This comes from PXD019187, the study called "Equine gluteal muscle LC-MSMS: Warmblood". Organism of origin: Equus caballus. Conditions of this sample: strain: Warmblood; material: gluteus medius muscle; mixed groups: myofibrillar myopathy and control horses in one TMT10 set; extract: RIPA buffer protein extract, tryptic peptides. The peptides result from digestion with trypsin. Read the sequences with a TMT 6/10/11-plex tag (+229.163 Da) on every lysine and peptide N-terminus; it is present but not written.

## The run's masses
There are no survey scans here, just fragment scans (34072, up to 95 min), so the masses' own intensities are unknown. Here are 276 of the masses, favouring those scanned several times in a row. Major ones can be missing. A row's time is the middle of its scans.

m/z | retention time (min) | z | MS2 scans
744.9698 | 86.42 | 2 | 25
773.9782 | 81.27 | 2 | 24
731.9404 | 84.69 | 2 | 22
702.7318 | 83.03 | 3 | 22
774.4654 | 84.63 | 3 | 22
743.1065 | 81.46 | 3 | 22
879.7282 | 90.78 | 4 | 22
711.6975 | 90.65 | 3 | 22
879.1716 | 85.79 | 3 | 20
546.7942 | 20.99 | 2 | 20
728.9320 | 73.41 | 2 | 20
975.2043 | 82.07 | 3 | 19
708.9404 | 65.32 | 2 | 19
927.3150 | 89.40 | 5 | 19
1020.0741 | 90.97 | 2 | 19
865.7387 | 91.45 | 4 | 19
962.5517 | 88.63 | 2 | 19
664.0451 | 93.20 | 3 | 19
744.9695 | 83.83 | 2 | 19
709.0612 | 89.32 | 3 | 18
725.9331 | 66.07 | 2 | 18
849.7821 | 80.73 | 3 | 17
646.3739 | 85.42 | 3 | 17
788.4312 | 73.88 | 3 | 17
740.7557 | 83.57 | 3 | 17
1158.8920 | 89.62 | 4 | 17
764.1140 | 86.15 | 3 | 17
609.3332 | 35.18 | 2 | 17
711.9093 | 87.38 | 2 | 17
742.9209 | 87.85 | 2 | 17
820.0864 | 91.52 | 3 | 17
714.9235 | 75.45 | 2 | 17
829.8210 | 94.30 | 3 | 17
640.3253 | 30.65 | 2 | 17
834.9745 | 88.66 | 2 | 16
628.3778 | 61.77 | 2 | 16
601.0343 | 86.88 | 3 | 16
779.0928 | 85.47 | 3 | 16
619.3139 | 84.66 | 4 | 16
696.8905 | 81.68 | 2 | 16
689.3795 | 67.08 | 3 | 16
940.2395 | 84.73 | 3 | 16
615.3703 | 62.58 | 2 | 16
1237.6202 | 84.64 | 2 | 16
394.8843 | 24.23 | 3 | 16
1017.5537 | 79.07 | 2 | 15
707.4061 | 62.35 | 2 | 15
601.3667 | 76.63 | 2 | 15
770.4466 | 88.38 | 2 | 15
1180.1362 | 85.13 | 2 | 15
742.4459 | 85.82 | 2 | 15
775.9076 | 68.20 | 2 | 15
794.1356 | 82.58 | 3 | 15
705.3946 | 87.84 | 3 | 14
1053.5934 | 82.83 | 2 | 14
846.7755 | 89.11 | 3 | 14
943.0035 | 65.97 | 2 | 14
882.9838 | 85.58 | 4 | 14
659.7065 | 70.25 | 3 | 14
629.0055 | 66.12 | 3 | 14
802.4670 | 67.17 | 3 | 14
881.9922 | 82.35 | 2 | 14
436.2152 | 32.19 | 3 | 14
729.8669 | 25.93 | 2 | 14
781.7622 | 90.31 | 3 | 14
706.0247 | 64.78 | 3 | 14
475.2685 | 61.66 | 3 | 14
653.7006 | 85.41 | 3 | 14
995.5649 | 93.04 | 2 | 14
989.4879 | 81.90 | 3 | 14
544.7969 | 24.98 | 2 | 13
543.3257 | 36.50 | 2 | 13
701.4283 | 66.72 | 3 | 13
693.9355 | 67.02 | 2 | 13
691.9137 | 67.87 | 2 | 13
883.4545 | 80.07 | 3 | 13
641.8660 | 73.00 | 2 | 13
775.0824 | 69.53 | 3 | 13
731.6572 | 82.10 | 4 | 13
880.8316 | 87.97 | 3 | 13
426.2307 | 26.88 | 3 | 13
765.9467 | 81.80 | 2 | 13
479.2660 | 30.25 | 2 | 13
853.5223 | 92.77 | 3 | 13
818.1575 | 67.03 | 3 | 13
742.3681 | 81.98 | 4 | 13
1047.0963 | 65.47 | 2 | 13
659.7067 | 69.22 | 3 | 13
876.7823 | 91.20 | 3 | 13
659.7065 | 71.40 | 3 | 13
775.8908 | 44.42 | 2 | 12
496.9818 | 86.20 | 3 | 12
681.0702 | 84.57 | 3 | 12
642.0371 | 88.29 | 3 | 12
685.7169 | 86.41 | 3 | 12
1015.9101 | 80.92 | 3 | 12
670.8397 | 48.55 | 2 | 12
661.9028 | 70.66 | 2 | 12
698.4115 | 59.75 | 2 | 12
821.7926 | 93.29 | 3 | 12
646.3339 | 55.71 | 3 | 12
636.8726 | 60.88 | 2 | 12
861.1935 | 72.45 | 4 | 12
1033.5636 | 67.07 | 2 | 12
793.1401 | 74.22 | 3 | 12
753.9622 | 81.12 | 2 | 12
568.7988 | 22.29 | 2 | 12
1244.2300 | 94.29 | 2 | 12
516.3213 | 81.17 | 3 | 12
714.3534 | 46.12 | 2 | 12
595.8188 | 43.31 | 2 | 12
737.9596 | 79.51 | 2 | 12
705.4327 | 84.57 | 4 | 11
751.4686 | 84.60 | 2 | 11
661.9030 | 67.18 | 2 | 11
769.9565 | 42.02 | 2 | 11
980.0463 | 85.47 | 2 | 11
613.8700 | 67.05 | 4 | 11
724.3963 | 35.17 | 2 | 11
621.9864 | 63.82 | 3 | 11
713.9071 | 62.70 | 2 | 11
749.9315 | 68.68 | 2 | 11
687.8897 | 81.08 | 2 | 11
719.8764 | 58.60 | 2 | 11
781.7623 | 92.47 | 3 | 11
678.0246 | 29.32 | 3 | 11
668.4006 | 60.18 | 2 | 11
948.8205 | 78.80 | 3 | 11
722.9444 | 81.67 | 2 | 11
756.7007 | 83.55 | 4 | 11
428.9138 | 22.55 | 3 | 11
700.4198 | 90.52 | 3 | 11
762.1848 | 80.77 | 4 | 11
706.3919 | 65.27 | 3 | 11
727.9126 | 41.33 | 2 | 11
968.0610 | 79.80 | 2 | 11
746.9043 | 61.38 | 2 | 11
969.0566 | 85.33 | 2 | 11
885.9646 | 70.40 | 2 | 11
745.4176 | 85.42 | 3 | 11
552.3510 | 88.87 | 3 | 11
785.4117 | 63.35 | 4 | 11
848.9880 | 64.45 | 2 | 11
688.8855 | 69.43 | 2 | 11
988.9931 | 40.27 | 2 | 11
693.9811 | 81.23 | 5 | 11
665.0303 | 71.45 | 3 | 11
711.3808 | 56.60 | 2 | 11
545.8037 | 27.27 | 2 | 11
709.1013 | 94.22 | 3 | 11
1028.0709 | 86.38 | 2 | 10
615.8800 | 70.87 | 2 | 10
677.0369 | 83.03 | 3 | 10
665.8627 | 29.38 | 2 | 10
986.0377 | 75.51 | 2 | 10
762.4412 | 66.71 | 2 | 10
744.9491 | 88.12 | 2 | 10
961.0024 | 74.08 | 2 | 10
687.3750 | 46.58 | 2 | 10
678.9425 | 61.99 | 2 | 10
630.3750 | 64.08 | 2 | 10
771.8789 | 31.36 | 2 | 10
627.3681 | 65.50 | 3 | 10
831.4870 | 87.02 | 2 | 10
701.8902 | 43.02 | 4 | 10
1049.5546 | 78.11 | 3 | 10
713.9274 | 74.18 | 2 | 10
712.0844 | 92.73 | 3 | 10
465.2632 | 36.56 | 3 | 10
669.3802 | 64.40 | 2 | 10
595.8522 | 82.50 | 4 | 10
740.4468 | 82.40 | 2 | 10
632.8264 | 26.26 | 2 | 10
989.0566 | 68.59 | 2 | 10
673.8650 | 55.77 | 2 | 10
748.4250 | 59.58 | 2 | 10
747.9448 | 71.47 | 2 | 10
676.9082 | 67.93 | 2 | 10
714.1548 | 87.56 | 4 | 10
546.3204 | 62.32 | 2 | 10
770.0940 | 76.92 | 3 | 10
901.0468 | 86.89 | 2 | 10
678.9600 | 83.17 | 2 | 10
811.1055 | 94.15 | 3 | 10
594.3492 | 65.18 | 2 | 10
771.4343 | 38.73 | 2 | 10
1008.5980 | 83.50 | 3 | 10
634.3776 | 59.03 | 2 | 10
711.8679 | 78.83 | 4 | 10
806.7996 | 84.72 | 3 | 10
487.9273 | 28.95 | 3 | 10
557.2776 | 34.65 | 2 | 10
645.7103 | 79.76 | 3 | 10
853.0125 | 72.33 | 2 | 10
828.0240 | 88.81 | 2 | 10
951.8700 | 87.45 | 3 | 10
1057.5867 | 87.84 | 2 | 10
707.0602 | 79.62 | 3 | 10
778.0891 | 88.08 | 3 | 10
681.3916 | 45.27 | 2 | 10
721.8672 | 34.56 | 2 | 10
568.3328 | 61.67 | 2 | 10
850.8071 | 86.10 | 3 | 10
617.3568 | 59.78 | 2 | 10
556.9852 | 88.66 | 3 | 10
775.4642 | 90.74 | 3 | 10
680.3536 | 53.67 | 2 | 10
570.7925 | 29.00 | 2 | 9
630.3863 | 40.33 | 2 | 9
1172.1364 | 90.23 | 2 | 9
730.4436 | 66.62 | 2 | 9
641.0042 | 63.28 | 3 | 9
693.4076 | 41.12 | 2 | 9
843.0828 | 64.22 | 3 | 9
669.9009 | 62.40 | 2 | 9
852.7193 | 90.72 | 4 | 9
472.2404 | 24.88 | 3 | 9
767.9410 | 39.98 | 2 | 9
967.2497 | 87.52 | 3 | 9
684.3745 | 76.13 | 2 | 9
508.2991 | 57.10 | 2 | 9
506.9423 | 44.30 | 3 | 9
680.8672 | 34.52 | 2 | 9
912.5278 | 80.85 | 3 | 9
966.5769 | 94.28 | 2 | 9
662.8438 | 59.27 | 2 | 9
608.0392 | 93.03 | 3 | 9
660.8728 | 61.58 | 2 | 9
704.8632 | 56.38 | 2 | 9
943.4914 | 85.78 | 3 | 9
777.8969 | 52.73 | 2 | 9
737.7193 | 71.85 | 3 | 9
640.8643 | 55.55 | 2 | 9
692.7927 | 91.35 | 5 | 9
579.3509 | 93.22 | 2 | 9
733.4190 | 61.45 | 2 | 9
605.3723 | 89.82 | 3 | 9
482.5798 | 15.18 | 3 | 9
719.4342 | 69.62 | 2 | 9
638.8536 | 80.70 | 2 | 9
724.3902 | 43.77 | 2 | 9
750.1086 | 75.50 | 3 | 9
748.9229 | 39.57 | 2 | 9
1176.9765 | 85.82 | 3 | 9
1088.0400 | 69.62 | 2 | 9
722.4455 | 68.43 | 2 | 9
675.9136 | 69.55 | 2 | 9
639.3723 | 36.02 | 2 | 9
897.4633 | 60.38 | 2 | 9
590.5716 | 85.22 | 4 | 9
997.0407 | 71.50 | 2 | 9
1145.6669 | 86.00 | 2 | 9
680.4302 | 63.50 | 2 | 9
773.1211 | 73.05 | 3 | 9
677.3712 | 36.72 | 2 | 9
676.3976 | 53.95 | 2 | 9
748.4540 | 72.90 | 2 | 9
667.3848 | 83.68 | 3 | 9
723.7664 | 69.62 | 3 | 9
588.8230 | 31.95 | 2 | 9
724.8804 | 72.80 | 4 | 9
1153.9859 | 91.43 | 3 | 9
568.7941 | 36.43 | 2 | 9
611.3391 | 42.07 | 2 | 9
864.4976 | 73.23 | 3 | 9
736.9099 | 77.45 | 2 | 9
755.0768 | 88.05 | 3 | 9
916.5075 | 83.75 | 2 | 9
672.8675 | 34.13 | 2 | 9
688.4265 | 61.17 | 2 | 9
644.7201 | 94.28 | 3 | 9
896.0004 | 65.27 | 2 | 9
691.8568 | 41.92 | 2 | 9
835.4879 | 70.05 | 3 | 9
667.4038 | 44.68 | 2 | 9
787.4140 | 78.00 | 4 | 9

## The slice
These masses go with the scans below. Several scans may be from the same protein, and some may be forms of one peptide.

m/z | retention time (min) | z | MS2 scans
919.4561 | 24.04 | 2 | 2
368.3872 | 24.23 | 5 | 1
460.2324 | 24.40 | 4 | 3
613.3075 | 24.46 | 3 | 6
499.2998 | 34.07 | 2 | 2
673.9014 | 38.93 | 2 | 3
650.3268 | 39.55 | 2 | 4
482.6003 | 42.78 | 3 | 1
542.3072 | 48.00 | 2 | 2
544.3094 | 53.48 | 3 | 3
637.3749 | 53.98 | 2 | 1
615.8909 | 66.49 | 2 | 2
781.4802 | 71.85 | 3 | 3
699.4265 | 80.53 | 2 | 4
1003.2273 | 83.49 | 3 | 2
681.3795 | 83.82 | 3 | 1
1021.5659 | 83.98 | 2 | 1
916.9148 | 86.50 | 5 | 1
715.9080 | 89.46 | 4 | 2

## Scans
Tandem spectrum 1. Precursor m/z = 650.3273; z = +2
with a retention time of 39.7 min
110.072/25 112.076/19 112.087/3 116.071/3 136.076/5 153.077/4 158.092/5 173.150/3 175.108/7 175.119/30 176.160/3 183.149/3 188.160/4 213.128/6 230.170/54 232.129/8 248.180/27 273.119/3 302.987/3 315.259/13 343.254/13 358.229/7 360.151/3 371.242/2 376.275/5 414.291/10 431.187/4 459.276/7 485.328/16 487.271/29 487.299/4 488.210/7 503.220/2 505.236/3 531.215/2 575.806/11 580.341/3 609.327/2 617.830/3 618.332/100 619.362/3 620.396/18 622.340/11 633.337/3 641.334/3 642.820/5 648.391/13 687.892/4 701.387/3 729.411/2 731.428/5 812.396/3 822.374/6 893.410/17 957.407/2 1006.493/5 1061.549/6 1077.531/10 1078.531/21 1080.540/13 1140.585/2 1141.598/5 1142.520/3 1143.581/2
Fragment assignments: 175.119 -> y1, 505.236 -> y4, 957.407 -> y8, 343.254 -> b1, 414.291 -> b2, 485.328 -> b3, 648.391 -> b4, 158.092 -> y1-NH3, 273.119 -> y2-NH3, 360.151 -> y3-NH3, 488.210 -> y4-NH3, 822.374 -> y7-CH4SO, 893.410 -> y8-CH4SO, 731.428 -> b5-CH4SO, 1061.549 -> b8-CH4SO, 315.259 -> a1, 620.396 -> a4, 618.332 -> p-CH4SO++, 112.087 -> Imm-R-NH3, 136.076 -> Imm-Y, 230.170 -> intact tag
Peptide call: IAAYM[Oxidation]QSDR
Confidence: near certain, 99%
Protein: Glutathione S-transferase (A0A9L0SR64)

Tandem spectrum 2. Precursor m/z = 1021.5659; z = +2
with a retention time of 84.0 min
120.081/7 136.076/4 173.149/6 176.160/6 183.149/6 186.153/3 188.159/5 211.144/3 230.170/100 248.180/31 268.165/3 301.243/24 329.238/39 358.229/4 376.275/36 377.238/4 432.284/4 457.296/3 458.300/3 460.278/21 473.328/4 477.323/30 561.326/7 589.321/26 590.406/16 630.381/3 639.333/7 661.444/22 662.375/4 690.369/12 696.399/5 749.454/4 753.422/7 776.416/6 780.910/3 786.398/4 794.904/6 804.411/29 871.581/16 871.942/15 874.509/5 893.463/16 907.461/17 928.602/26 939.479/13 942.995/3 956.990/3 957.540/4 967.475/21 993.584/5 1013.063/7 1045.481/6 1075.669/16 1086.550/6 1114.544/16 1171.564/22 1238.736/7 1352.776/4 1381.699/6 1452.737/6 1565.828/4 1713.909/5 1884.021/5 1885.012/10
Fragment assignments: 376.275 -> y1, 477.323 -> y2, 590.406 -> y3, 661.444 -> y4, 871.581 -> y6, 928.602 -> y7, 1075.669 -> y8, 1238.736 -> y9, 1352.776 -> y10, 1713.909 -> y13, 329.238 -> b1, 460.278 -> b2, 589.321 -> b3, 690.369 -> b4, 804.411 -> b5, 967.475 -> b6, 1114.544 -> b7, 1171.564 -> b8, 1381.699 -> b10, 1452.737 -> b11, 1565.828 -> b12, 786.398 -> b5-H2O, 301.243 -> a1, 432.284 -> a2, 561.326 -> a3, 662.375 -> a4, 776.416 -> a5, 939.479 -> a6, 1086.550 -> a7, 1013.063 -> p-NH3++, 183.149 -> internal PI-CO, 211.144 -> internal PI, 268.165 -> internal GPI, 120.081 -> Imm-F, 136.076 -> Imm-Y, 230.170 -> intact tag
Peptide call: VMETNYFGPIALTK
Confidence: near certain, 99%
Protein: Dehydrogenase/reductase SDR family member 7B (DHRS7B, A0A9L0SWW1)

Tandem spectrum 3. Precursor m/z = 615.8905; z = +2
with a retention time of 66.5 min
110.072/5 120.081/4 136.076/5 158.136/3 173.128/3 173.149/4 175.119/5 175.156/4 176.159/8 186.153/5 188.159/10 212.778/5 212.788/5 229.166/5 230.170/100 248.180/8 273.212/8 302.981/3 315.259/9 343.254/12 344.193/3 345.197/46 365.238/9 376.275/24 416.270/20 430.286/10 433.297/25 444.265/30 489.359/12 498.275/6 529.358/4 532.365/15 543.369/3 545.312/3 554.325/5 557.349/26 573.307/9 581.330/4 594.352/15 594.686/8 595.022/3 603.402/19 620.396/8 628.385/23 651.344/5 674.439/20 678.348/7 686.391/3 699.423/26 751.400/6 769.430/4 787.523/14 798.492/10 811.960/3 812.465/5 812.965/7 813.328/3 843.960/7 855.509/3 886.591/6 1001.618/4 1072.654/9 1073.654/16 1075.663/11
Fragment assignments: 376.275 -> y1, 433.297 -> y2, 532.365 -> y3, 603.402 -> y4, 674.439 -> y5, 787.523 -> y6, 886.591 -> y7, 345.197 -> b1, 444.265 -> b2, 557.349 -> b3, 628.385 -> b4, 699.423 -> b5, 798.492 -> b6, 855.509 -> b7, 416.270 -> a2, 529.358 -> a3, 230.170 -> intact tag
Peptide call: DVLAAVGK
Confidence: near certain, 99%
Protein: Dehydrogenase/reductase SDR family member 7B (DHRS7B, A0A9L0SWW1)

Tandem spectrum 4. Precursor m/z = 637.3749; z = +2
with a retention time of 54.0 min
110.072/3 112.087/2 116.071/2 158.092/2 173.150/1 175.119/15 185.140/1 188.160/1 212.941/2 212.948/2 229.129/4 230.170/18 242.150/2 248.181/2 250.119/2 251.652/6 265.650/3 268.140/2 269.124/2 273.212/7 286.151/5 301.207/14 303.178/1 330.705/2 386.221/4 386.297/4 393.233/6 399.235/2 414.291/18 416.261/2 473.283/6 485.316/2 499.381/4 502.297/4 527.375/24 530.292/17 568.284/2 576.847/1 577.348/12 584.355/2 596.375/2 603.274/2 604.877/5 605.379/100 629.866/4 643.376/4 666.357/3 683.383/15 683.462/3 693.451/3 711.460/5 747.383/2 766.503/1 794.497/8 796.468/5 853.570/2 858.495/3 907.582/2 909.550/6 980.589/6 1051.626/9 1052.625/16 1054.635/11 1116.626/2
Fragment assignments: 175.119 -> y1, 303.178 -> y2, 416.261 -> y3, 747.383 -> y6, 301.207 -> b1, 414.291 -> b2, 527.375 -> b3, 711.460 -> b5, 858.495 -> b6, 158.092 -> y1-NH3, 286.151 -> y2-NH3, 399.235 -> y3-NH3, 683.383 -> y6-CH4SO, 796.468 -> y7-CH4SO, 909.550 -> y8-CH4SO, 693.451 -> b5-H2O, 794.497 -> b6-CH4SO, 907.582 -> b7-CH4SO, 273.212 -> a1, 386.297 -> a2, 499.381 -> a3, 683.462 -> a5, 605.379 -> p-CH4SO++, 112.087 -> Imm-R-NH3, 230.170 -> intact tag
Peptide call: ALLPSM[Oxidation]IQR
Confidence: near certain, 99%
Protein: Dehydrogenase/reductase SDR family member 7B (DHRS7B, A0A9L0SWW1)

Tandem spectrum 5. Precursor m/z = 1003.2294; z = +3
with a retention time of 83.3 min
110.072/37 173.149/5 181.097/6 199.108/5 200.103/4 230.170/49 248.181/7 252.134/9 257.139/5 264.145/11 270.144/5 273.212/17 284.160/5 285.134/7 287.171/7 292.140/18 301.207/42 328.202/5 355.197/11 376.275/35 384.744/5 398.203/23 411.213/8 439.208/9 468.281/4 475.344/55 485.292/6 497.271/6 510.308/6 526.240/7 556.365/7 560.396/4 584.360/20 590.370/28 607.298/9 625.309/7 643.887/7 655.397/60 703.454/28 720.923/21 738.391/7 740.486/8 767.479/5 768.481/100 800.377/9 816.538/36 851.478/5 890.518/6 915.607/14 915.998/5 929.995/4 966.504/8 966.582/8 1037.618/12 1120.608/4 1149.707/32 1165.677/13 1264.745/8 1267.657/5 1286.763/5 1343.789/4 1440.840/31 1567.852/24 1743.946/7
Fragment assignments: 376.275 -> y1, 475.344 -> y2, 590.370 -> y3, 703.454 -> y4, 816.538 -> y5, 915.607 -> y6, 1149.707 -> y8, 1286.763 -> y9, 643.887 -> y9++, 1343.789 -> y10, 1440.840 -> y11, 720.923 -> y11++, 1743.946 -> y14, 1120.608 -> y19++, 301.207 -> b1, 485.292 -> b3, 584.360 -> b4, 655.397 -> b5, 768.481 -> b6, 966.582 -> b8, 1037.618 -> b9, 1165.677 -> b10, 1264.745 -> b11, 1567.852 -> b14, 929.995 -> b17++, 273.212 -> a1, 556.365 -> a4, 740.486 -> a6, 181.097 -> internal PT-H2O, 199.108 -> internal PT, 200.103 -> internal AQ, 252.134 -> internal PTA-H2O, 257.139 -> internal HF-CO, 270.144 -> internal PTA, 284.160 -> internal PSV, 285.134 -> internal HF, 292.140 -> internal PGH, 355.197 -> internal PSVA, 398.203 -> internal PTAQ, 439.208 -> internal PGHF, 468.281 -> internal PSVAL, 497.271 -> internal PTAQV, 526.240 -> internal PGHFS, 625.309 -> internal PGHFSV, 110.072 -> Imm-H, 230.170 -> intact tag
Peptide call: APSVALPTAQVSTDPGHFSVLLDVK
Confidence: near certain, 99%
Protein: Heat shock protein beta-6 (HSPB6, A0A3Q2HPI8)

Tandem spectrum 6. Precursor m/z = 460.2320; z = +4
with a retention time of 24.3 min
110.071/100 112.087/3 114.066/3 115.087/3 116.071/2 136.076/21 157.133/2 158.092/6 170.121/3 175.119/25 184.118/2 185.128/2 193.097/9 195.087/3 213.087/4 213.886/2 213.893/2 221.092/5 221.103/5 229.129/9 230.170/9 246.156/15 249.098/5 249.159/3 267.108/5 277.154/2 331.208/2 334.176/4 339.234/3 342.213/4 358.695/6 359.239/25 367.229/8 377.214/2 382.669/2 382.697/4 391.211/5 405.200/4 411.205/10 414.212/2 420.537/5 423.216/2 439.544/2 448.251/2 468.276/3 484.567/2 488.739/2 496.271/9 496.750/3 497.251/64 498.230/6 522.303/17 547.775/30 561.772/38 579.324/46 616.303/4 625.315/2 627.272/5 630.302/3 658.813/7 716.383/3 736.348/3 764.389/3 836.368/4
Fragment assignments: 175.119 -> y1, 246.156 -> y2, 359.239 -> y3, 522.303 -> y4, 579.324 -> y5, 716.383 -> y6, 358.695 -> y6++, 423.216 -> y7++, 736.348 -> y12++, 367.229 -> b1, 184.118 -> b1++, 496.271 -> b2, 625.315 -> b3, 391.211 -> b4++, 497.251 -> b6++, 561.772 -> b7++, 630.302 -> b8++, 420.537 -> b8+++, 658.813 -> b9++, 439.544 -> b9+++, 158.092 -> y1-NH3, 229.129 -> y2-NH3, 342.213 -> y3-NH3, 414.212 -> y7-H2O++, 764.389 -> b4-NH3, 382.697 -> b4-NH3++, 488.739 -> b6-NH3++, 339.234 -> a1, 468.276 -> a2, 157.133 -> internal IA-CO, 185.128 -> internal IA, 193.097 -> internal GY-CO, 195.087 -> internal HG, 213.087 -> internal PD, 221.092 -> internal GY, 249.098 -> internal EH-H2O, 249.159 -> internal YI-CO, 267.108 -> internal EH, 277.154 -> internal YI, 334.176 -> internal GYI, 498.230 -> internal ERPD, 110.071 -> Imm-H, 112.087 -> Imm-R-NH3, 136.076 -> Imm-Y, 230.170 -> intact tag
Peptide call: HEERPDEHGYIAR
Confidence: near certain, 99%
Protein: Heat shock protein beta-6 (HSPB6, A0A3Q2HPI8)

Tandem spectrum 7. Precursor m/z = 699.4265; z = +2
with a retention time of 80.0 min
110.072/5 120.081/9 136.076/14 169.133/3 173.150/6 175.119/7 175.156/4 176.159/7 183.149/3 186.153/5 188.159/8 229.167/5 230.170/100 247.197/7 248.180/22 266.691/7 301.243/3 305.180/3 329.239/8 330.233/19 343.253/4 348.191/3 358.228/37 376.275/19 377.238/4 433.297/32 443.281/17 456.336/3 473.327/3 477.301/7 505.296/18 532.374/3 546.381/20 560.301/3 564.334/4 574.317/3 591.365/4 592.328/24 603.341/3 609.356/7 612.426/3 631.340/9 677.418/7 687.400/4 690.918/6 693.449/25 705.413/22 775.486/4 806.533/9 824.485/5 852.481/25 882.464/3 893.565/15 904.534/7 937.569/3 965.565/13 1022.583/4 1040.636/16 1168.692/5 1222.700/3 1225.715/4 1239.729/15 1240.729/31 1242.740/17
Fragment assignments: 376.275 -> y1, 433.297 -> y2, 546.381 -> y3, 693.449 -> y4, 806.533 -> y5, 893.565 -> y6, 1040.636 -> y7, 358.228 -> b1, 505.296 -> b2, 592.328 -> b3, 705.413 -> b4, 852.481 -> b5, 965.565 -> b6, 1022.583 -> b7, 574.317 -> b3-H2O, 687.400 -> b4-H2O, 330.233 -> a1, 477.301 -> a2, 564.334 -> a3, 677.418 -> a4, 824.485 -> a5, 937.569 -> a6, 690.918 -> p-NH3++, 348.191 -> internal FSL, 120.081 -> Imm-F, 230.170 -> intact tag
Peptide call: QFSLFLGK
Confidence: near certain, 99%
Protein: Glutathione S-transferase (A0A9L0SR64)

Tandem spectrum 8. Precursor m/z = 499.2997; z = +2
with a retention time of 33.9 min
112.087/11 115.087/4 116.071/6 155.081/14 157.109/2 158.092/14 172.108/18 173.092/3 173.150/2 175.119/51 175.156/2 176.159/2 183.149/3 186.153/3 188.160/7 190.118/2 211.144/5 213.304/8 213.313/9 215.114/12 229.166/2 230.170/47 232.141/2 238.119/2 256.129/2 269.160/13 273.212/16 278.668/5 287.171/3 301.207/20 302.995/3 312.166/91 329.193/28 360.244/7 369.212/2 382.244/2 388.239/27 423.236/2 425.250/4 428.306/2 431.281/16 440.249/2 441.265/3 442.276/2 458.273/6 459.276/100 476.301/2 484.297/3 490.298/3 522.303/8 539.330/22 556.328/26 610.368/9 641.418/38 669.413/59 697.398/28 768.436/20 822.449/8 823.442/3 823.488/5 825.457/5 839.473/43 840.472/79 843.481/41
Fragment assignments: 175.119 -> y1, 232.141 -> y2, 329.193 -> y3, 442.276 -> y4, 539.330 -> y5, 610.368 -> y6, 697.398 -> y7, 301.207 -> b1, 388.239 -> b2, 459.276 -> b3, 556.328 -> b4, 669.413 -> b5, 823.488 -> b7, 157.109 -> y1-H2O, 158.092 -> y1-NH3, 215.114 -> y2-NH3, 312.166 -> y3-NH3, 425.250 -> y4-NH3, 522.303 -> y5-NH3, 441.265 -> b3-H2O, 273.212 -> a1, 360.244 -> a2, 431.281 -> a3, 641.418 -> a5, 490.298 -> p-H2O++, 155.081 -> internal PG, 183.149 -> internal PL-CO, 211.144 -> internal PL, 238.119 -> internal SAP-H2O, 256.129 -> internal SAP, 369.212 -> internal SAPL, 112.087 -> Imm-R-NH3, 230.170 -> intact tag
Peptide call: ASAPLPGR
Confidence: near certain, 99%
Protein: Heat shock protein beta-6 (HSPB6, A0A3Q2HPI8)

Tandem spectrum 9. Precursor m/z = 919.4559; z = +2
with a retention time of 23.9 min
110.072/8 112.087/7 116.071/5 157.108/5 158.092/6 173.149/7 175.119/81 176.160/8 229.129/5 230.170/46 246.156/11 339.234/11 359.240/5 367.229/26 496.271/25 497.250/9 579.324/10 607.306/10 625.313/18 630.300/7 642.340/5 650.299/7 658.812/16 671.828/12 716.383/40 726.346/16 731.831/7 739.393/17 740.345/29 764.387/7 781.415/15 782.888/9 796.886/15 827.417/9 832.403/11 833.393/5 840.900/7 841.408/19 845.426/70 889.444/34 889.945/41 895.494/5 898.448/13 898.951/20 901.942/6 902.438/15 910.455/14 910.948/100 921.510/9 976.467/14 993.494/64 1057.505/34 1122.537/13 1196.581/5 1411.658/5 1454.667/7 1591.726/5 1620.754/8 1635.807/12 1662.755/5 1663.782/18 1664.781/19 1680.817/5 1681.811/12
Same neutral mass as scan 6, at another charge and at about the same time. The peaks in common include that scan's b6++, b8++, b9++, y1, y2, y3, y5 and y6.
Fragment assignments: 175.119 -> y1, 246.156 -> y2, 359.240 -> y3, 579.324 -> y5, 716.383 -> y6, 845.426 -> y7, 1057.505 -> y9, 607.306 -> y10++, 671.828 -> y11++, 367.229 -> b1, 496.271 -> b2, 625.313 -> b3, 781.415 -> b4, 993.494 -> b6, 497.250 -> b6++, 1122.537 -> b7, 630.300 -> b8++, 658.812 -> b9++, 740.345 -> b10++, 796.886 -> b11++, 832.403 -> b12++, 157.108 -> y1-H2O, 158.092 -> y1-NH3, 229.129 -> y2-NH3, 827.417 -> y7-H2O, 1196.581 -> y10-NH3, 1454.667 -> y12-NH3, 764.387 -> b4-NH3, 976.467 -> b6-NH3, 650.299 -> b9-NH3++, 731.831 -> b10-NH3++, 339.234 -> a1, 910.455 -> p-H2O++, 910.948 -> p-NH3++, 110.072 -> Imm-H, 112.087 -> Imm-R-NH3, 230.170 -> intact tag
Peptide call: HEERPDEHGYIAR
Confidence: near certain, 99%
Protein: Heat shock protein beta-6 (HSPB6, A0A3Q2HPI8)

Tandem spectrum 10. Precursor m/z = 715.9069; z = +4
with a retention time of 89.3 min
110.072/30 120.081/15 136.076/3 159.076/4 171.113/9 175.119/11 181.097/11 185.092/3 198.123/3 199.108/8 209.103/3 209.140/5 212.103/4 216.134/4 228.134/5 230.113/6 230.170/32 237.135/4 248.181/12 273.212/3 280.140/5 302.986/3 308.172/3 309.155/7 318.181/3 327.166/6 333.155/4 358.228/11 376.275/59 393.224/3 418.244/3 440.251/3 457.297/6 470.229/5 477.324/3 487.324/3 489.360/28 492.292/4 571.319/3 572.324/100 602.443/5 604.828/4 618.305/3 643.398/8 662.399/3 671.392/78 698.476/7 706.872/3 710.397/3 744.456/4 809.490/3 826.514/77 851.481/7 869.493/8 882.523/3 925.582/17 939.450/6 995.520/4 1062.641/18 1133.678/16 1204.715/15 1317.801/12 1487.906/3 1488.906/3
Fragment assignments: 175.119 -> y1, 826.514 -> y7, 925.582 -> y8, 1062.641 -> y9, 1133.678 -> y10, 1204.715 -> y11, 1317.801 -> y12, 1487.906 -> y14, 744.456 -> y14++, 358.228 -> b1, 457.297 -> b2, 572.324 -> b3, 671.392 -> b4, 869.493 -> b6, 809.490 -> y7-NH3, 851.481 -> b6-H2O, 643.398 -> a4, 159.076 -> internal TG, 171.113 -> internal GI, 181.097 -> internal PT-H2O, 199.108 -> internal PT, 209.103 -> internal AH, 209.140 -> internal HV-CO, 212.103 -> internal TQ-H2O, 228.134 -> internal QV, 230.113 -> internal TQ, 237.135 -> internal HV, 280.140 -> internal AAH, 308.172 -> internal AHV, 309.155 -> internal PTQ-H2O, 318.181 -> internal FGI, 327.166 -> internal PTQ, 333.155 -> internal GAFG, 393.224 -> internal LAAH, 440.251 -> internal PTLQ, 110.072 -> Imm-H, 120.081 -> Imm-F, 230.170 -> intact tag, 1488.906 -> y14 isotope
Peptide call: QVDVPTQTGAFGILAAHVPTLQVLR
Confidence: near certain, 99%
Protein: ATP synthase F(1) complex subunit delta, mitochondrial (ATP5F1D, H9GZX2)

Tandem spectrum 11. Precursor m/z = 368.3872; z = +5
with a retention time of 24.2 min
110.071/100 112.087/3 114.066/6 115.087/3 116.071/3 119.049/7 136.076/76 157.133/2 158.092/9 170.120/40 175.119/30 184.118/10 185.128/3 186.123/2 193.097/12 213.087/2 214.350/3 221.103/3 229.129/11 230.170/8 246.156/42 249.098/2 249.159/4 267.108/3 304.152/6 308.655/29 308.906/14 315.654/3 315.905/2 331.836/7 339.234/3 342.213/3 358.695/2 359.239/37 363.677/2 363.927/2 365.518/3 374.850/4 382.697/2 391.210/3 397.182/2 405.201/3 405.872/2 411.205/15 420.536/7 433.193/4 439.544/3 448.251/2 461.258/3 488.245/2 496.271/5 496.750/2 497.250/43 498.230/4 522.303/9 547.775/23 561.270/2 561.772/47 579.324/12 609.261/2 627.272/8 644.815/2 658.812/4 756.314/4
Same neutral mass as scan 6, in a different charge state and at about the same time. Recurring here: scan 6's b9++, b9+++, y1, y2, y3, y4, y5 and y6++.
Fragment assignments: 175.119 -> y1, 246.156 -> y2, 359.239 -> y3, 522.303 -> y4, 579.324 -> y5, 358.695 -> y6++, 184.118 -> b1++, 496.271 -> b2, 391.210 -> b4++, 497.250 -> b6++, 331.836 -> b6+++, 561.772 -> b7++, 374.850 -> b7+++, 420.536 -> b8+++, 658.812 -> b9++, 439.544 -> b9+++, 158.092 -> y1-NH3, 229.129 -> y2-NH3, 342.213 -> y3-NH3, 304.152 -> b3-H2O++, 382.697 -> b4-NH3++, 488.245 -> b6-H2O++, 339.234 -> a1, 157.133 -> internal IA-CO, 185.128 -> internal IA, 213.087 -> internal PD, 249.098 -> internal EH-H2O, 267.108 -> internal EH, 498.230 -> internal ERPD, 110.071 -> Imm-H, 112.087 -> Imm-R-NH3, 136.076 -> Imm-Y, 230.170 -> intact tag
Peptide call: HEERPDEHGYIAR
Confidence: near certain, 99%
Protein: Heat shock protein beta-6 (HSPB6, A0A3Q2HPI8)

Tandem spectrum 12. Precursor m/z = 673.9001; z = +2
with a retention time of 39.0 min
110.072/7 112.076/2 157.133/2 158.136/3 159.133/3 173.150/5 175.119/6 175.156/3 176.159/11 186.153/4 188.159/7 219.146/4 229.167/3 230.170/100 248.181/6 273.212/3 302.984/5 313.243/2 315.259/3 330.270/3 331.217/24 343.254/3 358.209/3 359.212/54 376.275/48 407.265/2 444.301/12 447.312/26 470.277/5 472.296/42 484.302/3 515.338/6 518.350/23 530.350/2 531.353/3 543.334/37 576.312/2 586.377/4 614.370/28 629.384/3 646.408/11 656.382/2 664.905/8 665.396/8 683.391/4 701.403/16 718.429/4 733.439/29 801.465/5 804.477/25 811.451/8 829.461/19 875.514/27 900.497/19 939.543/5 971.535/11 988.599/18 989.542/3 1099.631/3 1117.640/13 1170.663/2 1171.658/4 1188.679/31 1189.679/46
Fragment assignments: 376.275 -> y1, 447.312 -> y2, 518.350 -> y3, 646.408 -> y4, 733.439 -> y5, 804.477 -> y6, 875.514 -> y7, 988.599 -> y8, 359.212 -> b1, 472.296 -> b2, 543.334 -> b3, 614.370 -> b4, 701.403 -> b5, 829.461 -> b6, 900.497 -> b7, 971.535 -> b8, 629.384 -> y4-NH3, 683.391 -> b5-H2O, 811.451 -> b6-H2O, 331.217 -> a1, 444.301 -> a2, 515.338 -> a3, 586.377 -> a4, 801.465 -> a6, 664.905 -> p-H2O++, 665.396 -> p-NH3++, 230.170 -> intact tag
Peptide call: ELAASQAAK
Confidence: near certain, 99%
Protein: Dehydrogenase/reductase SDR family member 7B (DHRS7B, A0A9L0SWW1)

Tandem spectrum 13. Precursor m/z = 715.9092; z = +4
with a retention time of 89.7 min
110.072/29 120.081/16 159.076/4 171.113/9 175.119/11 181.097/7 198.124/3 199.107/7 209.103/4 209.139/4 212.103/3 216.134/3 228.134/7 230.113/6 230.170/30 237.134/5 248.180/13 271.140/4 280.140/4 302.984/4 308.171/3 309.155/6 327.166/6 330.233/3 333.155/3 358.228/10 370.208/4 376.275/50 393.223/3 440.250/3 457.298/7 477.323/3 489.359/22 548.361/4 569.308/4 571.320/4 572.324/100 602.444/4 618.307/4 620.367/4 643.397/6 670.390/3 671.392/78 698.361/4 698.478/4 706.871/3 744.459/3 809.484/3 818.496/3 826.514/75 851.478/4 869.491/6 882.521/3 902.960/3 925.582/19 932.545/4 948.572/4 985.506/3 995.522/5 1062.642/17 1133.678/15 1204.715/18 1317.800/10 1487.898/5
The same precursor as scan 10 and at about the same time. The peaks in common include scan 10's y7, y8, y9, y10, y11, y12, y14 and y14++.
Fragment assignments: 175.119 -> y1, 826.514 -> y7, 925.582 -> y8, 1062.642 -> y9, 1133.678 -> y10, 1204.715 -> y11, 1317.800 -> y12, 1487.898 -> y14, 744.459 -> y14++, 932.545 -> y18++, 358.228 -> b1, 457.298 -> b2, 572.324 -> b3, 671.392 -> b4, 869.491 -> b6, 809.484 -> y7-NH3, 851.478 -> b6-H2O, 330.233 -> a1, 643.397 -> a4, 159.076 -> internal TG, 171.113 -> internal GI, 181.097 -> internal PT-H2O, 199.107 -> internal PT, 209.103 -> internal AH, 209.139 -> internal HV-CO, 212.103 -> internal TQ-H2O, 228.134 -> internal QV, 230.113 -> internal TQ, 237.134 -> internal HV, 280.140 -> internal AAH, 308.171 -> internal AHV, 309.155 -> internal PTQ-H2O, 327.166 -> internal PTQ, 333.155 -> internal GAFG, 393.223 -> internal LAAH, 440.250 -> internal PTLQ, 110.072 -> Imm-H, 120.081 -> Imm-F, 230.170 -> intact tag
Peptide call: QVDVPTQTGAFGILAAHVPTLQVLR
Confidence: near certain, 99%
Protein: ATP synthase F(1) complex subunit delta, mitochondrial (ATP5F1D, H9GZX2)

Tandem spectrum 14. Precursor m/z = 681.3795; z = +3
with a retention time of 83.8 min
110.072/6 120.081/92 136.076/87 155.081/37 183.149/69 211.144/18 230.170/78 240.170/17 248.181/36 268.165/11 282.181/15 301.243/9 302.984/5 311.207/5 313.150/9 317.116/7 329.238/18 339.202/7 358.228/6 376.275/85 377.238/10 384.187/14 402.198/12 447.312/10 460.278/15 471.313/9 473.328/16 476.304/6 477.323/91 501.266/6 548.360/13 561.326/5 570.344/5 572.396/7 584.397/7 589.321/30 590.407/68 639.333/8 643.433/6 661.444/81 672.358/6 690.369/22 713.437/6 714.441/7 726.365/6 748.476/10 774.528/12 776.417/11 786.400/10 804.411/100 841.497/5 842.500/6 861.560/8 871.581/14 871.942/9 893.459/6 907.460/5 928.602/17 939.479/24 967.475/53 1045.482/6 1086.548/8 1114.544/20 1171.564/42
Same neutral mass as scan 2, in a different charge state and at about the same time. Recurring here: that scan's b7, b8, y1, y2, y3, y4, y6 and y7.
Fragment assignments: 376.275 -> y1, 477.323 -> y2, 590.407 -> y3, 661.444 -> y4, 774.528 -> y5, 871.581 -> y6, 928.602 -> y7, 329.238 -> b1, 460.278 -> b2, 589.321 -> b3, 690.369 -> b4, 804.411 -> b5, 967.475 -> b6, 1114.544 -> b7, 1171.564 -> b8, 572.396 -> y3-H2O, 643.433 -> y4-H2O, 672.358 -> b4-H2O, 786.400 -> b5-H2O, 301.243 -> a1, 561.326 -> a3, 776.417 -> a5, 939.479 -> a6, 1086.548 -> a7, 155.081 -> internal GP, 183.149 -> internal PI-CO, 211.144 -> internal PI, 268.165 -> internal GPI, 282.181 -> internal PIA, 339.202 -> internal GPIA, 120.081 -> Imm-F, 136.076 -> Imm-Y, 230.170 -> intact tag
Peptide call: VMETNYFGPIALTK
Confidence: near certain, 99%
Protein: Dehydrogenase/reductase SDR family member 7B (DHRS7B, A0A9L0SWW1)

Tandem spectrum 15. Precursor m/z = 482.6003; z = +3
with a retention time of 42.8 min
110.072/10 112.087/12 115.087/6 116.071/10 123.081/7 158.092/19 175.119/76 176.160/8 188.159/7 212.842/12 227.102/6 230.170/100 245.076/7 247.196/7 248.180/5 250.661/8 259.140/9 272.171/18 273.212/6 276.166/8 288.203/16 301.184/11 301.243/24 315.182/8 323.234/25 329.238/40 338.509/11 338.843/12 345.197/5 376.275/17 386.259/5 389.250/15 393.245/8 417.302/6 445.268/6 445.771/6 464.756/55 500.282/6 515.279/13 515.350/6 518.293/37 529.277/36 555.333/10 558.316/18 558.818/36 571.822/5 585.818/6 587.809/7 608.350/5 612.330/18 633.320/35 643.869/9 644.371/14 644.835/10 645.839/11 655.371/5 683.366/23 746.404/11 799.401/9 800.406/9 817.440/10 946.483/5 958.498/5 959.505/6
Fragment assignments: 175.119 -> y1, 276.166 -> y2, 389.250 -> y3, 518.293 -> y4, 633.320 -> y5, 746.404 -> y6, 817.440 -> y7, 946.483 -> y8, 250.661 -> b2++, 315.182 -> b3++, 464.756 -> b6++, 529.277 -> b7++, 585.818 -> b8++, 158.092 -> y1-NH3, 259.140 -> y2-NH3, 500.282 -> y4-H2O, 612.330 -> b3-NH3, 683.366 -> b4-NH3, 245.076 -> internal DE, 112.087 -> Imm-R-NH3, 230.170 -> intact tag
Peptide call: NREALDELTR
Confidence: near certain, 99%
Protein: Dehydrogenase/reductase SDR family member 7B (DHRS7B, A0A9L0SWW1)

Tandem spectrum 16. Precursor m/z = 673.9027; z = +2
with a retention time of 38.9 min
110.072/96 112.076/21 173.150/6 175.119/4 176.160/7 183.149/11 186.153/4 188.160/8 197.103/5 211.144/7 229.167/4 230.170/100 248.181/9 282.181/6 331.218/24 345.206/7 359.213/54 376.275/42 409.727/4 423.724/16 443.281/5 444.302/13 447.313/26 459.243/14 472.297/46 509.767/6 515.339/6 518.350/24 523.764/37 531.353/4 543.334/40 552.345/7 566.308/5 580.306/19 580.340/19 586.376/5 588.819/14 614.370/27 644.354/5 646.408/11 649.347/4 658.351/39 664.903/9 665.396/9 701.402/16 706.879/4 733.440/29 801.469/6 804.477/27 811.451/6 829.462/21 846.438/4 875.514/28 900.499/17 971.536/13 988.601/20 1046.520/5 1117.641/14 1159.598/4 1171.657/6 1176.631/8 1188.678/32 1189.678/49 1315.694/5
Same precursor as scan 12 and at about the same time. Recurring here: that scan's y1, y2, y3, y4, y5, y6, y7 and y8.
Fragment assignments: 376.275 -> y1, 447.313 -> y2, 518.350 -> y3, 646.408 -> y4, 733.440 -> y5, 804.477 -> y6, 875.514 -> y7, 988.601 -> y8, 359.213 -> b1, 472.297 -> b2, 543.334 -> b3, 614.370 -> b4, 701.402 -> b5, 829.462 -> b6, 900.499 -> b7, 971.536 -> b8, 811.451 -> b6-H2O, 331.218 -> a1, 444.302 -> a2, 515.339 -> a3, 586.376 -> a4, 801.469 -> a6, 664.903 -> p-H2O++, 665.396 -> p-NH3++, 230.170 -> intact tag
Peptide call: ELAASQAAK
Confidence: near certain, 99%
Protein: Dehydrogenase/reductase SDR family member 7B (DHRS7B, A0A9L0SWW1)

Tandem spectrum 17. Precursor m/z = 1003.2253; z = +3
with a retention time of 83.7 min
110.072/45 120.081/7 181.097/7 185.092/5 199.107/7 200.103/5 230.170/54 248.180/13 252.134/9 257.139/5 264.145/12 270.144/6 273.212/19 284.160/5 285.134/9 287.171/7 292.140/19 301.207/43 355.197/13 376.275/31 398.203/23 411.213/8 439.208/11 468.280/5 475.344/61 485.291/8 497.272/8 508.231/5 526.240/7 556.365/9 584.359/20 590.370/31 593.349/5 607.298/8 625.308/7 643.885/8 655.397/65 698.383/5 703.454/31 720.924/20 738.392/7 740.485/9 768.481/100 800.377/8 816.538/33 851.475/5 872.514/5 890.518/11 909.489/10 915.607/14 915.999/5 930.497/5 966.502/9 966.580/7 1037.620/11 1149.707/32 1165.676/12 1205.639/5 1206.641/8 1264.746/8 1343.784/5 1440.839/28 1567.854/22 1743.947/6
The same precursor as scan 5 and at about the same time. Shared peaks include that scan's y5, y6, y8, y9++, y10, y11, y11++ and y14.
Fragment assignments: 376.275 -> y1, 475.344 -> y2, 590.370 -> y3, 703.454 -> y4, 816.538 -> y5, 915.607 -> y6, 1149.707 -> y8, 643.885 -> y9++, 1343.784 -> y10, 1440.839 -> y11, 720.924 -> y11++, 1743.947 -> y14, 301.207 -> b1, 485.291 -> b3, 584.359 -> b4, 655.397 -> b5, 768.481 -> b6, 966.580 -> b8, 1037.620 -> b9, 1165.676 -> b10, 1264.746 -> b11, 1567.854 -> b14, 273.212 -> a1, 556.365 -> a4, 740.485 -> a6, 181.097 -> internal PT-H2O, 185.092 -> internal PS, 199.107 -> internal PT, 200.103 -> internal AQ, 252.134 -> internal PTA-H2O, 257.139 -> internal HF-CO, 270.144 -> internal PTA, 284.160 -> internal PSV, 285.134 -> internal HF, 292.140 -> internal PGH, 355.197 -> internal PSVA, 398.203 -> internal PTAQ, 439.208 -> internal PGHF, 468.280 -> internal PSVAL, 497.272 -> internal PTAQV, 526.240 -> internal PGHFS, 625.308 -> internal PGHFSV, 110.072 -> Imm-H, 120.081 -> Imm-F, 230.170 -> intact tag
Peptide call: APSVALPTAQVSTDPGHFSVLLDVK
Confidence: near certain, 99%
Protein: Heat shock protein beta-6 (HSPB6, A0A3Q2HPI8)

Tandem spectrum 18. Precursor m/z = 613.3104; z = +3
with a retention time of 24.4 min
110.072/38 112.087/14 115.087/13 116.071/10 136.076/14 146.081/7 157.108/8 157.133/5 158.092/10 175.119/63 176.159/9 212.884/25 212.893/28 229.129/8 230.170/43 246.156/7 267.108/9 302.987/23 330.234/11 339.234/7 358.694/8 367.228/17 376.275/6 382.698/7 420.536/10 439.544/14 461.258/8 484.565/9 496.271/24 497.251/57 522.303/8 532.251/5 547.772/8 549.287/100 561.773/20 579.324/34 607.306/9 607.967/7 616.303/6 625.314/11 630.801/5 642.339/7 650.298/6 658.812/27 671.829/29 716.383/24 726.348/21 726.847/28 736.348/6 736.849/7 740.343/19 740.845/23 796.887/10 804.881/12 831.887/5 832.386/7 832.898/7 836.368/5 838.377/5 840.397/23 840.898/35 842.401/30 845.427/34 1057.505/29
The same neutral mass as scan 11, at another charge and at about the same time. The peaks in common include that scan's b6++, b7++, b9++, y1, y2, y4, y5 and y6++.
Fragment assignments: 175.119 -> y1, 246.156 -> y2, 522.303 -> y4, 579.324 -> y5, 716.383 -> y6, 358.694 -> y6++, 845.427 -> y7, 1057.505 -> y9, 607.306 -> y10++, 671.829 -> y11++, 736.348 -> y12++, 367.228 -> b1, 496.271 -> b2, 625.314 -> b3, 497.251 -> b6++, 561.773 -> b7++, 658.812 -> b9++, 740.343 -> b10++, 796.887 -> b11++, 157.108 -> y1-H2O, 158.092 -> y1-NH3, 229.129 -> y2-NH3, 382.698 -> b4-NH3++, 650.298 -> b9-NH3++, 339.234 -> a1, 267.108 -> internal EH, 110.072 -> Imm-H, 112.087 -> Imm-R-NH3, 136.076 -> Imm-Y, 230.170 -> intact tag, 736.849 -> y12++ isotope, 740.845 -> b10++ isotope
Peptide call: HEERPDEHGYIAR
Confidence: near certain, 99%
Protein: Heat shock protein beta-6 (HSPB6, A0A3Q2HPI8)

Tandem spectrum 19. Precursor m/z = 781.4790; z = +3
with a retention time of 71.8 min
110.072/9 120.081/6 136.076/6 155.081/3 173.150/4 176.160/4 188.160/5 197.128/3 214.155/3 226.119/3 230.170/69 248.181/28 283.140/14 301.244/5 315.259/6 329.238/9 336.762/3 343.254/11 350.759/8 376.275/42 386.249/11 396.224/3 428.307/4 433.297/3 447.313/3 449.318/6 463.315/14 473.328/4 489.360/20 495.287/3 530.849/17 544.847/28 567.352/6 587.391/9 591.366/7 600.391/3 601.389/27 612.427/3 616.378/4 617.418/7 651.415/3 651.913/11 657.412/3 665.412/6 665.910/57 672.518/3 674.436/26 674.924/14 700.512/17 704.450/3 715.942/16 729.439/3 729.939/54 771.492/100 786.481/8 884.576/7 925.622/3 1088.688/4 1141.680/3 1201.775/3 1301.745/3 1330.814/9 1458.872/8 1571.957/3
Fragment assignments: 376.275 -> y1, 489.360 -> y2, 617.418 -> y3, 674.436 -> y4, 771.492 -> y5, 386.249 -> y5++, 884.576 -> y6, 1141.680 -> y8, 343.254 -> b1, 700.512 -> b2, 350.759 -> b2++, 925.622 -> b4, 463.315 -> b4++, 1088.688 -> b5, 544.847 -> b5++, 1201.775 -> b6, 601.389 -> b6++, 1330.814 -> b7, 665.910 -> b7++, 1458.872 -> b8, 729.939 -> b8++, 1571.957 -> b9, 786.481 -> b9++, 600.391 -> y3-NH3, 657.412 -> y4-NH3, 315.259 -> a1, 672.518 -> a2, 155.081 -> internal PG, 226.119 -> internal PQ, 283.140 -> internal PGQ, 396.224 -> internal QLPG, 136.076 -> Imm-Y, 230.170 -> intact tag
Peptide call: LKPQYLEQLPGQLK
Confidence: near certain, 99%
Protein: Glutathione S-transferase (A0A9L0SR64)

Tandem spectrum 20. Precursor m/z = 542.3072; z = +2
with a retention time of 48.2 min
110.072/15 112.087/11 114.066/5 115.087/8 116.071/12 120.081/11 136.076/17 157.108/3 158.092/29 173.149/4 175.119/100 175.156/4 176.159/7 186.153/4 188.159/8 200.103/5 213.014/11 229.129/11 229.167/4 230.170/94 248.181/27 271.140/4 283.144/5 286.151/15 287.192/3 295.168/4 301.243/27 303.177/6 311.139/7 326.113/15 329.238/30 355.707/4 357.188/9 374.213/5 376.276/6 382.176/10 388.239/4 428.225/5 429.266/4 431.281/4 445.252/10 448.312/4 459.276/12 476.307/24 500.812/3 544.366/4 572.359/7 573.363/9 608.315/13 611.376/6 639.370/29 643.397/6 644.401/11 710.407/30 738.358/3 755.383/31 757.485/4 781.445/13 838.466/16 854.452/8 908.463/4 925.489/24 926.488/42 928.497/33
Fragment assignments: 175.119 -> y1, 303.177 -> y3, 374.213 -> y4, 445.252 -> y5, 608.315 -> y6, 755.383 -> y7, 329.238 -> b1, 476.307 -> b2, 639.370 -> b3, 710.407 -> b4, 781.445 -> b5, 838.466 -> b6, 157.108 -> y1-H2O, 158.092 -> y1-NH3, 229.129 -> y2-NH3, 286.151 -> y3-NH3, 357.188 -> y4-NH3, 428.225 -> y5-NH3, 738.358 -> y7-NH3, 301.243 -> a1, 448.312 -> a2, 611.376 -> a3, 200.103 -> internal AAG, 271.140 -> internal AAGA, 283.144 -> internal FY-CO, 311.139 -> internal FY, 382.176 -> internal FYA, 112.087 -> Imm-R-NH3, 120.081 -> Imm-F, 136.076 -> Imm-Y, 230.170 -> intact tag
Peptide call: VFYAAGAR
Confidence: near certain, 99%
Protein: Dehydrogenase/reductase SDR family member 7B (DHRS7B, A0A9L0SWW1)

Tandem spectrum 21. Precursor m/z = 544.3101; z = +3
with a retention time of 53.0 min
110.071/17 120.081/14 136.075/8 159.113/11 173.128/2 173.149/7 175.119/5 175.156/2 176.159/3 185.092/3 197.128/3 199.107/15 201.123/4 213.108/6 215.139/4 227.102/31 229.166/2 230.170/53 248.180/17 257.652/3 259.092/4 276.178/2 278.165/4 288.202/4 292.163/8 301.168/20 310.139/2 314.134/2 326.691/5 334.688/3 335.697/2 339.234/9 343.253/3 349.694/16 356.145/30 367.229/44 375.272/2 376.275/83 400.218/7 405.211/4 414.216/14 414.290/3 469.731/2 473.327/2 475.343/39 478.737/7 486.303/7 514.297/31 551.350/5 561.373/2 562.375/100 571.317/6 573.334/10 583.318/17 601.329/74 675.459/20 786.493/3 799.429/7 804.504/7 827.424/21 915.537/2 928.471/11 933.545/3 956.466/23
Fragment assignments: 376.275 -> y1, 475.343 -> y2, 562.375 -> y3, 675.459 -> y4, 804.504 -> y5, 933.545 -> y6, 367.229 -> b1, 514.297 -> b2, 257.652 -> b2++, 601.329 -> b3, 301.168 -> b3++, 349.694 -> b4++, 827.424 -> b5, 414.216 -> b5++, 956.466 -> b6, 478.737 -> b6++, 786.493 -> y5-H2O, 915.537 -> y6-H2O, 583.318 -> b3-H2O, 292.163 -> b3-H2O++, 405.211 -> b5-H2O++, 469.731 -> b6-H2O++, 339.234 -> a1, 486.303 -> a2, 573.334 -> a3, 799.429 -> a5, 928.471 -> a6, 173.128 -> internal IS-CO, 185.092 -> internal SP, 199.107 -> internal PE-CO, 201.123 -> internal IS, 227.102 -> internal PE, 259.092 -> internal EE, 314.134 -> internal SPE, 356.145 -> internal PEE, 110.071 -> Imm-H, 120.081 -> Imm-F, 230.170 -> intact tag
Peptide call: HFSPEEISVK
Confidence: near certain, 99%
Protein: Heat shock protein beta-6 (HSPB6, A0A3Q2HPI8)

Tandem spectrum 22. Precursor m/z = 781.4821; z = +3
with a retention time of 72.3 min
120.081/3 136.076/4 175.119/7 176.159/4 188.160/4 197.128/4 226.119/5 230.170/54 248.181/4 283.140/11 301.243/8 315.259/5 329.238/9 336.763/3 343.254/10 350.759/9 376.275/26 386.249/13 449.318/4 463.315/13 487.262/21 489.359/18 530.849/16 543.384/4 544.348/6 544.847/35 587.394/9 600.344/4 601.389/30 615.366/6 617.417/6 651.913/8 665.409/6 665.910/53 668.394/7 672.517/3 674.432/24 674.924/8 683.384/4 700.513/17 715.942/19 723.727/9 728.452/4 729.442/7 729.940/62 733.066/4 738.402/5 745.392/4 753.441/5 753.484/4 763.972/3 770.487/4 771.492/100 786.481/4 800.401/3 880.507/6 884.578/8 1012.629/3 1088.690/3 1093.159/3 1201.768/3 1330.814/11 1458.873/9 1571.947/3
Same precursor as scan 19 and at about the same time. The peaks in common include scan 19's b9, b9++, y1, y2, y3, y5, y5++ and y6.
Fragment assignments: 376.275 -> y1, 489.359 -> y2, 617.417 -> y3, 771.492 -> y5, 386.249 -> y5++, 884.578 -> y6, 1012.629 -> y7, 343.254 -> b1, 700.513 -> b2, 350.759 -> b2++, 463.315 -> b4++, 1088.690 -> b5, 544.847 -> b5++, 1201.768 -> b6, 601.389 -> b6++, 1330.814 -> b7, 665.910 -> b7++, 1458.873 -> b8, 729.940 -> b8++, 1571.947 -> b9, 786.481 -> b9++, 315.259 -> a1, 672.517 -> a2, 226.119 -> internal PQ, 283.140 -> internal PGQ, 136.076 -> Imm-Y, 230.170 -> intact tag
Peptide call: LKPQYLEQLPGQLK
Confidence: near certain, 99%
Protein: Glutathione S-transferase (A0A9L0SR64)

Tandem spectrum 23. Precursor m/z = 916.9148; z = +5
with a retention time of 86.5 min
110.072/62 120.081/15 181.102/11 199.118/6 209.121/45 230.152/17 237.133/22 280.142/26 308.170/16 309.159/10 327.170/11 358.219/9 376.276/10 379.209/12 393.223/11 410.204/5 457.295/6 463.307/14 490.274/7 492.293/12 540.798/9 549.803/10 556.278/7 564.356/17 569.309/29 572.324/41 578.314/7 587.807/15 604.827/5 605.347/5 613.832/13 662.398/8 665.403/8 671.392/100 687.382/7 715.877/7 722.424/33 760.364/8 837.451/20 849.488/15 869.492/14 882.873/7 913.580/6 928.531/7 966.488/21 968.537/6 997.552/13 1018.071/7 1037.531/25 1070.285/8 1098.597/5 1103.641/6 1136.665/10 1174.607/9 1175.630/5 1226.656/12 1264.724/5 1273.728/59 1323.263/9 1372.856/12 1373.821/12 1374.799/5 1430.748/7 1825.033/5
Relative to scan 13, the neutral mass is about 1719.93 Da heavier. The peaks in common include scan 13's b2, b3, b4 and b6.
Fragment assignments: 376.276 -> y1, 463.307 -> y2, 564.356 -> y3, 665.403 -> y4, 722.424 -> y5, 837.451 -> y6, 966.488 -> y7, 1037.531 -> y8, 1273.728 -> y22++, 849.488 -> y22+++, 1323.263 -> y23++, 457.295 -> b2, 572.324 -> b3, 671.392 -> b4, 869.492 -> b6, 997.552 -> b7, 1098.597 -> b8, 1226.656 -> b10, 1430.748 -> b12, 1018.071 -> b18++, 1070.285 -> b29+++, 1264.724 -> y22-H2O++, 237.133 -> internal HV, 280.142 -> internal AAH, 308.170 -> internal AHV, 379.209 -> internal AAHV, 393.223 -> internal LAAH, 110.072 -> Imm-H, 120.081 -> Imm-F
Peptide call: QVDVPTQTGAFGILAAHVPTLQVLRPGLVVVHAEDGTTSK
Confidence: near certain, 99%
Protein: ATP synthase F(1) complex subunit delta, mitochondrial (ATP5F1D, H9GZX2)

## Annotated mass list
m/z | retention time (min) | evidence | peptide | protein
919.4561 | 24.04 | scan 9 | HEERPDEHGYIAR | HSPB6
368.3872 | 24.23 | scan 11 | HEERPDEHGYIAR | HSPB6
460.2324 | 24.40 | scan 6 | HEERPDEHGYIAR | HSPB6
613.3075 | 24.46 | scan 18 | HEERPDEHGYIAR | HSPB6
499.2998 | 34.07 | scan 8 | ASAPLPGR | HSPB6
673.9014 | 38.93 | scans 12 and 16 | ELAASQAAK | DHRS7B
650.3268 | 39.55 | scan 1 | IAAYM[Oxidation]QSDR | Glutathione S-transferase (A0A9L0SR64)
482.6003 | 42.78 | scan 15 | NREALDELTR | DHRS7B
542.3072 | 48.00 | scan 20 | VFYAAGAR | DHRS7B
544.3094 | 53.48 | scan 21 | HFSPEEISVK | HSPB6
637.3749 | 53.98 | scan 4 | ALLPSM[Oxidation]IQR | DHRS7B
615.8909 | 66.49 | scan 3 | DVLAAVGK | DHRS7B
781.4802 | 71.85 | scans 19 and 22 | LKPQYLEQLPGQLK | Glutathione S-transferase (A0A9L0SR64)
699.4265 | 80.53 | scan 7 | QFSLFLGK | Glutathione S-transferase (A0A9L0SR64)
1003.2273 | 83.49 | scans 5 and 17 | APSVALPTAQVSTDPGHFSVLLDVK | HSPB6
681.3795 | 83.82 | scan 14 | VMETNYFGPIALTK | DHRS7B
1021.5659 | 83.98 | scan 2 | VMETNYFGPIALTK | DHRS7B
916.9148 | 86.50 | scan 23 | QVDVPTQTGAFGILAAHVPTLQVLRPGLVVVHAEDGTTSK | ATP5F1D
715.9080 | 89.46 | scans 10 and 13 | QVDVPTQTGAFGILAAHVPTLQVLR | ATP5F1D

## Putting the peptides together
- Scans 1, 7, 19 and 22: 3 peptides of Glutathione S-transferase (A0A9L0SR64). These scans cover residues 286-307 and 357-365 of its 384 residues.
- Scans 2, 3, 4, 12, 14, 15, 16 and 20: 6 peptides of Dehydrogenase/reductase SDR family member 7B (DHRS7B, A0A9L0SWW1). These scans cover residues 174-181, 188-206, 265-287 and 378-385 of its 428 residues.
- Scans 5, 6, 8, 9, 11, 17, 18 and 21: 4 peptides of Heat shock protein beta-6 (HSPB6, A0A3Q2HPI8). These scans cover residues 15-22, 52-86 and 98-110 of its 158 residues.
- Scans 10, 13 and 23: 2 peptides of ATP synthase F(1) complex subunit delta, mitochondrial (ATP5F1D, H9GZX2). These scans cover residues 57-96 of its 154 residues.